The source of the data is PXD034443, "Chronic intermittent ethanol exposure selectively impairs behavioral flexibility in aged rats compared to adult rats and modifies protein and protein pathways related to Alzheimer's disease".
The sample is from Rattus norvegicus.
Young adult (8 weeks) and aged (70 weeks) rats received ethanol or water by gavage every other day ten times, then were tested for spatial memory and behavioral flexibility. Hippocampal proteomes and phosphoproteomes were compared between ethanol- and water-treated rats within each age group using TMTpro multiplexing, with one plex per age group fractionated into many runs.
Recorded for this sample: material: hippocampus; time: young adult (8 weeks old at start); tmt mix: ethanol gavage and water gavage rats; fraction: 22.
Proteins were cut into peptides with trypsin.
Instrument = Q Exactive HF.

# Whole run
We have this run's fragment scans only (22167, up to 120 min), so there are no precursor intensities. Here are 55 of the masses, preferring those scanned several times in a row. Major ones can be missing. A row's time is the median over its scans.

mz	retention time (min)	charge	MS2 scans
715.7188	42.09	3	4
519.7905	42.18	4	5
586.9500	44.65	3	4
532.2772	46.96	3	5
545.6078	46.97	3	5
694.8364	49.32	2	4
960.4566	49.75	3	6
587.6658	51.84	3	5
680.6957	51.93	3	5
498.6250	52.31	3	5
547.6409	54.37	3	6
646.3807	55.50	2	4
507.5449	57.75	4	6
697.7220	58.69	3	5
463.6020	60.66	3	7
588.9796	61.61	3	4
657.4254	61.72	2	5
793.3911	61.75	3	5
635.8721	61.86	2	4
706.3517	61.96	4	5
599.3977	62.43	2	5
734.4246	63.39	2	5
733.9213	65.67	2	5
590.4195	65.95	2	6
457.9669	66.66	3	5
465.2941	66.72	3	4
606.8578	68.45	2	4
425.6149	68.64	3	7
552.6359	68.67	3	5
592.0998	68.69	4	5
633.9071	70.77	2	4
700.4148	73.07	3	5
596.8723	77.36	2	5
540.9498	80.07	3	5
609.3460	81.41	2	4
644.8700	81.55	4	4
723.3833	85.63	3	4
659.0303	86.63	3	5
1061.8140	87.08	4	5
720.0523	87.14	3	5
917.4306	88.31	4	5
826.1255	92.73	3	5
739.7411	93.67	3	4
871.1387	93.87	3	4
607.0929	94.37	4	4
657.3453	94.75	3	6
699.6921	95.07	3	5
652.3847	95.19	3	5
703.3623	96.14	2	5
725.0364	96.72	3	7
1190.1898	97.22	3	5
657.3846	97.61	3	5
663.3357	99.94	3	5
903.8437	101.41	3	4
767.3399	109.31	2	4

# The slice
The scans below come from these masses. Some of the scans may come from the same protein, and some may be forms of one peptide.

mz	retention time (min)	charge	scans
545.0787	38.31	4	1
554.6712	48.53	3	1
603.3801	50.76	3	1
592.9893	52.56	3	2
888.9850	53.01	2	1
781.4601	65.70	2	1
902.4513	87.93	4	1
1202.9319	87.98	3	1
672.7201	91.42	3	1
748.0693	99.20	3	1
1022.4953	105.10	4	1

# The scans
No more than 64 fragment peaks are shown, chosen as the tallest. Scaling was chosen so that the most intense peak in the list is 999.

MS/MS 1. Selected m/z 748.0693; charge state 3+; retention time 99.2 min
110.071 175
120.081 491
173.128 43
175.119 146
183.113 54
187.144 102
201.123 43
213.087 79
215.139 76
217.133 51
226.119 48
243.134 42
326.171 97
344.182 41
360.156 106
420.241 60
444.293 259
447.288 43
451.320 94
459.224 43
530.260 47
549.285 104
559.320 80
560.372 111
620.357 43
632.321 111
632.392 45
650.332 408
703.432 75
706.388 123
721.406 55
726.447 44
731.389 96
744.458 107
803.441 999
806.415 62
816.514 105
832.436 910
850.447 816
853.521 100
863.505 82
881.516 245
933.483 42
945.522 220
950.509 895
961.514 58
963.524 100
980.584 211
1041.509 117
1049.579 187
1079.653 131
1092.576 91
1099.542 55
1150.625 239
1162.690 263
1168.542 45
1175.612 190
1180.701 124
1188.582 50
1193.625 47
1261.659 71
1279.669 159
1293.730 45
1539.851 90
Match: (+304.21)-DETVTIETVFPFDVAVR
Confidence: confident
Protein: Trafficking protein particle complex subunit 11 (Trappc11, D3ZHI8)
Peak annotations:
ion	m/z
immonium F	120.081
int TV-CO	173.128
y1	175.119
int TV-H2O	183.113
int TI-CO	187.144
int TV	201.123
int TI	215.139
int IE	243.134
int TIE-H2O	326.171
int TIE	344.182
int PFD	360.156
b1	420.241
y4	444.293
int PFDV	459.224
int PFDVA	530.260
b2	549.285
y5	559.320
b3-H2O	632.321
b3	650.332
y6	706.388
b4-H2O	731.389
y7	803.441
b5-H2O	832.436
b5	850.447
y8-NH3	933.483
b6-H2O	945.522
y8	950.509
b6	963.524
y9	1049.579
b7	1092.576
y10	1150.625
b8-H2O	1175.612
b8	1193.625
y11-H2O	1261.659
y11	1279.669

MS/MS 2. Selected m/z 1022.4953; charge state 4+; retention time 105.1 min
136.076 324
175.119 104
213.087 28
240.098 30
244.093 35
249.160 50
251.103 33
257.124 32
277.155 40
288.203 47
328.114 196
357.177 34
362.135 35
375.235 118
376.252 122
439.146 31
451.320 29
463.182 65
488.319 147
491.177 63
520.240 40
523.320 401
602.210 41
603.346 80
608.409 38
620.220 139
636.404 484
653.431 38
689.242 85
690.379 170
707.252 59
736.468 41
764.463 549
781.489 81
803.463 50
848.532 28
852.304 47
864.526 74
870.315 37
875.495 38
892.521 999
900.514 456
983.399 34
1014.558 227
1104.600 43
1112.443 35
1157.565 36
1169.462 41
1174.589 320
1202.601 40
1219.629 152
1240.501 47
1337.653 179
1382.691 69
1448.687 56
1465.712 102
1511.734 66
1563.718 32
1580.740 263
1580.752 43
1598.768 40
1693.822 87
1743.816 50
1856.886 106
Match: (+304.21)-AFLQQPDDYESYLEGAVYIDQYC(+57.02)NPLSDISLR
Confidence: confident
Protein: F-box only protein 21 (Predicted) (Fbxo21, A6J1M6)
Peak annotations:
ion	m/z
immonium Y	136.076
y1	175.119
int PD	213.087
int DQ	244.093
int YL-CO	249.160
int SY	251.103
int QQ	257.124
int YL	277.155
y2	288.203
int PDD	328.114
int IDQ	357.177
y3	375.235
b1	376.252
y4	488.319
int PDDY	491.177
int YIDQ	520.240
b2	523.320
y5	603.346
a3	608.409
int PDDYE	620.220
b3	636.404
y6	690.379
int PDDYES	707.252
a4	736.468
b4	764.463
y7	803.463
a5	864.526
b5-NH3	875.495
b5	892.521
y8	900.514
y9	1014.558
b7	1104.600
y10-NH3	1157.565
y10	1174.589
b8-NH3	1202.601
b8	1219.629
y11	1337.653
b9	1382.691
y12-NH3	1448.687
y12	1465.712
b10	1511.734
y13-NH3	1563.718
y13	1580.740
b11-H2O	1580.752
b11	1598.768
y14	1693.822
b12-H2O	1743.816
y15	1856.886

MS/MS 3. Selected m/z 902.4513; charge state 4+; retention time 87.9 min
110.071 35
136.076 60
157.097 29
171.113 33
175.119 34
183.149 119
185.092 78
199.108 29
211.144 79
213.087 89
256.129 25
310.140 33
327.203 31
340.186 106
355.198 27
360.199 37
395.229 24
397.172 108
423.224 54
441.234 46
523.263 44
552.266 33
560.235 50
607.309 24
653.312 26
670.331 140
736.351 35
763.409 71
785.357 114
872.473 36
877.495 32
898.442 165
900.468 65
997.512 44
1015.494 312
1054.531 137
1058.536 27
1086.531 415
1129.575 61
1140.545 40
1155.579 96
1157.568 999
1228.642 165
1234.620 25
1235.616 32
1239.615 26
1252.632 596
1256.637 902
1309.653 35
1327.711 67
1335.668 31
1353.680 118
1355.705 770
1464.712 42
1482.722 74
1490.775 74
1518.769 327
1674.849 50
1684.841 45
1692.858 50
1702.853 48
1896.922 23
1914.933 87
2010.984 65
Match: (+304.21)-ALC(+57.02)NHDAAVVYPSPDPLETPTGVLDFYGQR
Confidence: confident
Protein: Trafficking protein particle complex subunit 11 (Trappc11, D3ZHI8)
Peak annotations:
ion	m/z
immonium H	110.071
immonium Y	136.076
int GV	157.097
int AV	171.113
y1	175.119
int PL-CO	183.149
int PS	185.092
int TP	199.108
int PL	211.144
int PD	213.087
int PTG	256.129
int PDP	310.140
int PLE	340.186
int PTGV	355.198
y3	360.199
int PSPD	397.172
int PDPL	423.224
int PLET	441.234
y4	523.263
int PDPLE	552.266
int PSPDPL	607.309
int PDPLET	653.312
y5	670.331
b4	763.409
y6	785.357
a5	872.473
y7	898.442
b5	900.468
y8	997.512
b6	1015.494
y9	1054.531
a7	1058.536
b7	1086.531
a8	1129.575
b8-NH3	1140.545
y10	1155.579
b8	1157.568
a9	1228.642
y11-H2O	1234.620
y11-NH3	1235.616
b9-NH3	1239.615
y11	1252.632
b9	1256.637
a10	1327.711
y12-H2O	1335.668
y12	1353.680
b10	1355.705
y13-H2O	1464.712
y13	1482.722
a11	1490.775
b11	1518.769
y15-H2O	1674.849
b13-H2O	1684.841
y15	1692.858
b13	1702.853
b15-H2O	1896.922
b15	1914.933

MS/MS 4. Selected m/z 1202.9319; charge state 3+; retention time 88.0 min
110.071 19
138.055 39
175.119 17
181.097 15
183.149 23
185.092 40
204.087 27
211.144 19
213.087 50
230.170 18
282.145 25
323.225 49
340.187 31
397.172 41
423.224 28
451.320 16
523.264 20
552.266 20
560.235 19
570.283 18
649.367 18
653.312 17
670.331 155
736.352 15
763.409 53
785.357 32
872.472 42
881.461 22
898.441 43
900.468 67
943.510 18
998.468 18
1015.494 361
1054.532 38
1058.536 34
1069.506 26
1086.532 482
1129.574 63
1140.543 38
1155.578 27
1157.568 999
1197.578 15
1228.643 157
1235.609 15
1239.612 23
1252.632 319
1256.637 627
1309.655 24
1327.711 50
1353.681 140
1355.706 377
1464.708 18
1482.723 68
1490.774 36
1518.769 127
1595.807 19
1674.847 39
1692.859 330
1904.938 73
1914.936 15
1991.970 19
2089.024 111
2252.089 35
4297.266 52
The same neutral mass as scan 3, at another charge and at about the same time. Recurring here: that scan's y6, y7, y9, y10, y11, y12, y13 and y15.
Match: (+304.21)-ALC(+57.02)NHDAAVVYPSPDPLETPTGVLDFYGQR
Confidence: confident
Protein: Trafficking protein particle complex subunit 11 (Trappc11, D3ZHI8)
Peak annotations:
ion	m/z
immonium H	110.071
y1	175.119
int PL-CO	183.149
int PS	185.092
int PL	211.144
int PD	213.087
int PSP	282.145
int PLE	340.187
int PSPD	397.172
int PDPL	423.224
y4	523.264
int PDPLE	552.266
b8-H2O^2+	570.283
b3	649.367
int PDPLET	653.312
y5	670.331
b4	763.409
y6	785.357
a5	872.472
y7	898.441
b5	900.468
b6-NH3	998.468
b6	1015.494
y9	1054.532
a7	1058.536
b7-NH3	1069.506
b7	1086.532
a8	1129.574
b8-NH3	1140.543
y10	1155.578
b8	1157.568
a9	1228.643
y11-NH3	1235.609
b9-NH3	1239.612
y11	1252.632
b9	1256.637
a10	1327.711
y12	1353.681
b10	1355.706
y13-H2O	1464.708
y13	1482.723
a11	1490.774
b11	1518.769
y14	1595.807
y15-H2O	1674.847
y15	1692.859
y17	1904.938
b15	1914.936
y18	1991.970
y19	2089.024
y20	2252.089

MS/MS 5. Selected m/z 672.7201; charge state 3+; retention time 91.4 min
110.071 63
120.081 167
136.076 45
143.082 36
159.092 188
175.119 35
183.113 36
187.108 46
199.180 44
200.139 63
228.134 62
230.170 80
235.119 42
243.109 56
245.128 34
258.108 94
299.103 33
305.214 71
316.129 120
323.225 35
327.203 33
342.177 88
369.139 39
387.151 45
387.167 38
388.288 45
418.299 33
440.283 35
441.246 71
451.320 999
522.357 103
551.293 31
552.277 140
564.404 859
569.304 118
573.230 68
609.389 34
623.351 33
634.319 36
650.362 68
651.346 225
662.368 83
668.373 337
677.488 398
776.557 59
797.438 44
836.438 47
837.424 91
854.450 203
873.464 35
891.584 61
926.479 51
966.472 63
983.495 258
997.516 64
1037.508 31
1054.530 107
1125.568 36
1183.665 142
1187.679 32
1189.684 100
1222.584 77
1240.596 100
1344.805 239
Match: QVVNQVWEAADVLIK(+304.21)
Confidence: confident
Protein: E3 ubiquitin-protein ligase HUWE1 (Huwe1, P51593)
Peak annotations:
ion	m/z
int AA	143.082
immonium W	159.092
a2	200.139
b2	228.134
int NQ	243.109
int AAD	258.108
intact tag	305.214
int WE	316.129
b3	327.203
int VNQ	342.177
int EAAD	387.151
int WEA	387.167
b4	441.246
y1	451.320
b5-H2O	551.293
b5-NH3	552.277
y2	564.404
b5	569.304
b6-H2O	650.362
b6-NH3	651.346
b6	668.373
y3	677.488
y4	776.557
b7-H2O	836.438
b7-NH3	837.424
b7	854.450
y5	891.584
b8-NH3	966.472
b8	983.495
b9-NH3	1037.508
b9	1054.530
b10	1125.568
b11-H2O	1222.584
b11	1240.596

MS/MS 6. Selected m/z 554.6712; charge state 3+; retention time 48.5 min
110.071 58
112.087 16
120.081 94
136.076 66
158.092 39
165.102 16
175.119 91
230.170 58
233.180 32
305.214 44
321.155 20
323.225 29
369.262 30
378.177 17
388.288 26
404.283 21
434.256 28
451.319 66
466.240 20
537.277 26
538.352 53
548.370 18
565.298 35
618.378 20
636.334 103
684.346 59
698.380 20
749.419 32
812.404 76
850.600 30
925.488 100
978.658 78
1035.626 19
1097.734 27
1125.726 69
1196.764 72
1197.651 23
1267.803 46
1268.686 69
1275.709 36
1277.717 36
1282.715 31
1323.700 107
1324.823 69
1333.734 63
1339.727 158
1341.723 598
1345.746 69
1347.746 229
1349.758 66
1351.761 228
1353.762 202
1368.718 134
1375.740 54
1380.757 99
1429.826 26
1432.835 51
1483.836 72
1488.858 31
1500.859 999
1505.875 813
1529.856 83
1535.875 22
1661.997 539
Match: (+304.21)-K(+304.21)LQFAAGYR
Confidence: confident
Protein: Contactin-associated protein 1 (Cntnap1, P97846)
Peak annotations:
ion	m/z
immonium R-NH3	112.087
immonium F	120.081
immonium Y	136.076
y1-NH3	158.092
y1	175.119
intact tag	305.214
y2-NH3	321.155
b1^2+	369.262
y3-NH3	378.177
y4	466.240
y5	537.277
y6	684.346
y7	812.404
b2	850.600
y8	925.488
b3	978.658
a4	1097.734
b4	1125.726
b5	1196.764
b6	1267.803
b7	1324.823
precursor	1661.997

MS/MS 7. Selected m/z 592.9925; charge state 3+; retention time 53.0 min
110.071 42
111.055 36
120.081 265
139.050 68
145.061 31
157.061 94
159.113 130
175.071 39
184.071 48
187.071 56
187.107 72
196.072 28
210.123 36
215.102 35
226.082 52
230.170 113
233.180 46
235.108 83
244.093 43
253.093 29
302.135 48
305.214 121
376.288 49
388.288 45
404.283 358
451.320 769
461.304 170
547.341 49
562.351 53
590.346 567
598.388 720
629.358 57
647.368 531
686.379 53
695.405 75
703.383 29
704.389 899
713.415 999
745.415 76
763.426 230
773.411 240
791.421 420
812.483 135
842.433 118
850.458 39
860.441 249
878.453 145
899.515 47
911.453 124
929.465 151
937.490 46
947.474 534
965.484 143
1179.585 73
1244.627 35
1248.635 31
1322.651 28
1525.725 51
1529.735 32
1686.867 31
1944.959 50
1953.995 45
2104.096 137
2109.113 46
Match: (+304.21)-VGEGGSSSVDFK(+304.21)
Confidence: confident
Protein: E3 ubiquitin-protein ligase HUWE1 (Huwe1, P51593)
Peak annotations:
ion	m/z
immonium F	120.081
int GS	145.061
int SS-H2O	157.061
int SV-CO	159.113
int SS	175.071
int GE	187.071
int SV	187.107
int VD	215.102
int GEG-H2O	226.082
int GEG	244.093
int SVD	302.135
intact tag	305.214
a1	376.288
b1	404.283
y1	451.320
b2	461.304
a3	562.351
b3	590.346
y2	598.388
b4-H2O	629.358
b4	647.368
b5-H2O	686.379
y3-H2O	695.405
b5	704.389
y3	713.415
a6	763.426
b6-H2O	773.411
b6	791.421
y4	812.483
a7	850.458
b7-H2O	860.441
b7	878.453
y5	899.515
a8	937.490
b8-H2O	947.474
b8	965.484
b10	1179.585

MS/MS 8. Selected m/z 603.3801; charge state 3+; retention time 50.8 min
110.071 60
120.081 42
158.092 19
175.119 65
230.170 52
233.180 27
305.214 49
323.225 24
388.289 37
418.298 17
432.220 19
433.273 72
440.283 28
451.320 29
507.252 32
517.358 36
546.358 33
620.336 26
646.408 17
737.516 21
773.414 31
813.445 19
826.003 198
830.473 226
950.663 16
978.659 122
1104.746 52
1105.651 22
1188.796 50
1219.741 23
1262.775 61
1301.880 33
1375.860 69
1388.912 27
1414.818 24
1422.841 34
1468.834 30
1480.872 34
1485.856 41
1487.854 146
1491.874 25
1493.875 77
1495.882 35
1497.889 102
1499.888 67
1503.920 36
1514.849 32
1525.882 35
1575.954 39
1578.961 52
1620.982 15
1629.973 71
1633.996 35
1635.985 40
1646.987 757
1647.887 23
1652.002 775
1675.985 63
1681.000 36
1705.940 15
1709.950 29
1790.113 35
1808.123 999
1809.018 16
Match: (+304.21)-QIK(+304.21)PLLSASSR
Confidence: confident
Protein: E3 ubiquitin-protein ligase HUWE1 (Huwe1, P51593)
Peak annotations:
ion	m/z
y1-NH3	158.092
y1	175.119
intact tag	305.214
b1	433.273
y5	507.252
b2	546.358
y6	620.336
y8-NH3	813.445
y8	830.473
a3	950.663
b3	978.659
b5	1188.796
y9	1262.775
b6	1301.880
y10	1375.860
b7	1388.912
precursor	1808.123

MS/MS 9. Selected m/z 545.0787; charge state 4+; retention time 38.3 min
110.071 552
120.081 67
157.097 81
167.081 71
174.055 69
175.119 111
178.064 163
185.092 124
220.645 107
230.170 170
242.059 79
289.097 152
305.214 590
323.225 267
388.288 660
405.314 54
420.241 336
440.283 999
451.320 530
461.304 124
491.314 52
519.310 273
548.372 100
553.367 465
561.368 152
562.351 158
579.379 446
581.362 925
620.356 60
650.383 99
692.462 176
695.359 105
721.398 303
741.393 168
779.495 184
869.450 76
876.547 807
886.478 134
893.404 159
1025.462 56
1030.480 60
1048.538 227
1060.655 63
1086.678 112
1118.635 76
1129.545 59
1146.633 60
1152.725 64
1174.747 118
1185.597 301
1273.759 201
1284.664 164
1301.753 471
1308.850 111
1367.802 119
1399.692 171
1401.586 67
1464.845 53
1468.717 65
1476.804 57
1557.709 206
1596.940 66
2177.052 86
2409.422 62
Match: (+304.21)-YIC(+57.02)QK(+304.21)PSIQK(+304.21)
Confidence: confident
Protein: E3 ubiquitin-protein ligase HUWE1 (Huwe1, P51593)
Peak annotations:
ion	m/z
int PS-CO	157.097
int PS-H2O	167.081
int PS	185.092
int C(+57.02)Q	289.097
intact tag	305.214
a1	440.283
y1	451.320
a2	553.367
y2-H2O	561.368
y2-NH3	562.351
y2	579.379
b2	581.362
y3	692.462
int C(+57.02)QK(+304.21)	721.398
b3	741.393
y4	779.495
b4	869.450
y5	876.547
a5	1273.759
b5	1301.753
y6	1308.850
y8	1596.940

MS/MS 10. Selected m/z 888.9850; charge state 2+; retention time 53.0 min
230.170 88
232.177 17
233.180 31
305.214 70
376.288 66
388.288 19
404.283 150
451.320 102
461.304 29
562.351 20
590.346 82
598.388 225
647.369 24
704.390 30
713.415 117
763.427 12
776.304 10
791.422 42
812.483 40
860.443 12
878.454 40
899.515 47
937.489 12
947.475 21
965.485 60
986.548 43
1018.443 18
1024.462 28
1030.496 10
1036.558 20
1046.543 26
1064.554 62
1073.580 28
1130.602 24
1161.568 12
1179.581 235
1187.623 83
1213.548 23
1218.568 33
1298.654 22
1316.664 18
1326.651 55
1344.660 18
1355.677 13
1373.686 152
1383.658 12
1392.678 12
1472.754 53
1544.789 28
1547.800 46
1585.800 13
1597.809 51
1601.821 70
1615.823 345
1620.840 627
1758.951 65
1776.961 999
Same neutral mass as scan 7, in a different charge state and at about the same time. The peaks in common include that scan's b7, b8, b10, y1, y2, y3, y4 and y5.
Match: (+304.21)-VGEGGSSSVDFK(+304.21)
Confidence: confident
Protein: E3 ubiquitin-protein ligase HUWE1 (Huwe1, P51593)
Peak annotations:
ion	m/z
intact tag	305.214
a1	376.288
b1	404.283
y1	451.320
b2	461.304
a3	562.351
b3	590.346
y2	598.388
b4	647.369
b5	704.390
y3	713.415
a6	763.427
b6	791.422
y4	812.483
b7-H2O	860.443
b7	878.454
y5	899.515
a8	937.489
b8-H2O	947.475
b8	965.485
y6	986.548
a9	1036.558
b9-H2O	1046.543
b9	1064.554
y7	1073.580
y8	1130.602
b10-H2O	1161.568
b10	1179.581
y9	1187.623
y10-H2O	1298.654
y10	1316.664
b11	1326.651
y11-H2O	1355.677
y11	1373.686
precursor	1776.961

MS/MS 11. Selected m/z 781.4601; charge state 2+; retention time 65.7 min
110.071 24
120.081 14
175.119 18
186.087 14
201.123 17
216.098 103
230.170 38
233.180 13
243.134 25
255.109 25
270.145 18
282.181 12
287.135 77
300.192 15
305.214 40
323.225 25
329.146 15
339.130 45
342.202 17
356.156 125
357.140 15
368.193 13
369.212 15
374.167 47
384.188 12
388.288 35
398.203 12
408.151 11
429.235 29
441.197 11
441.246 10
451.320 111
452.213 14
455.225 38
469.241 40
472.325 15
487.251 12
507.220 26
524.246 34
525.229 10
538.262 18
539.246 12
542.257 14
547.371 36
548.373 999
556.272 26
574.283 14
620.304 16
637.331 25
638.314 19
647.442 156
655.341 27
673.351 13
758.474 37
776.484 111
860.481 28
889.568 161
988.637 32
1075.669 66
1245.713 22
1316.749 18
Match: TNASISVLEVPK(+304.21)
Confidence: confident
Protein: Signal-induced proliferation-associated 1 like 3 (Sipa1l3, F1LYG2)
Peak annotations:
ion	m/z
int NA	186.087
int SI	201.123
b2	216.098
int LE	243.134
int ISV-H2O	282.181
b3	287.135
int ISV	300.192
intact tag	305.214
int VLE	342.202
b4-H2O	356.156
b4-NH3	357.140
b4	374.167
int SVLE	429.235
y1	451.320
b5-H2O	469.241
b5	487.251
y2	548.373
b6-H2O	556.272
b6	574.283
y3	647.442
b7-H2O	655.341
b7	673.351
y4-H2O	758.474
y4	776.484
y5	889.568
y6	988.637
y7	1075.669

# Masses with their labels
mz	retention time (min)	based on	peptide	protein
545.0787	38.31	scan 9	(+304.21)-YIC(+57.02)QK(+304.21)PSIQK(+304.21)	Huwe1
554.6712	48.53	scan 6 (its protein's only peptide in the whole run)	(+304.21)-K(+304.21)LQFAAGYR	Cntnap1 (rests on one peptide)
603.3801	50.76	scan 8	(+304.21)-QIK(+304.21)PLLSASSR	Huwe1
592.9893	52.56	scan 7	(+304.21)-VGEGGSSSVDFK(+304.21)	Huwe1
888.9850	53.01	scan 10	(+304.21)-VGEGGSSSVDFK(+304.21)	Huwe1
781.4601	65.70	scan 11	TNASISVLEVPK(+304.21)	Sipa1l3
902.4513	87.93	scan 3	(+304.21)-ALC(+57.02)NHDAAVVYPSPDPLETPTGVLDFYGQR	Trappc11
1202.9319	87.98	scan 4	(+304.21)-ALC(+57.02)NHDAAVVYPSPDPLETPTGVLDFYGQR	Trappc11
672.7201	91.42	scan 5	QVVNQVWEAADVLIK(+304.21)	Huwe1
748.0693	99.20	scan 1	(+304.21)-DETVTIETVFPFDVAVR	Trappc11
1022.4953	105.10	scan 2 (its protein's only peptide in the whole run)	(+304.21)-AFLQQPDDYESYLEGAVYIDQYC(+57.02)NPLSDISLR	Fbxo21 (rests on one peptide)

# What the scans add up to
- Scans 1, 3 and 4: 2 peptides of Trafficking protein particle complex subunit 11 (Trappc11, D3ZHI8). These scans cover residues 366-395 and 877-893 of its 1193 residues.
- Scans 5, 7, 8, 9 and 10: 4 peptides of E3 ubiquitin-protein ligase HUWE1 (Huwe1, P51593). These scans cover residues 773-782, 1124-1134, 1559-1573 and 3637-3648 of its 4454 residues.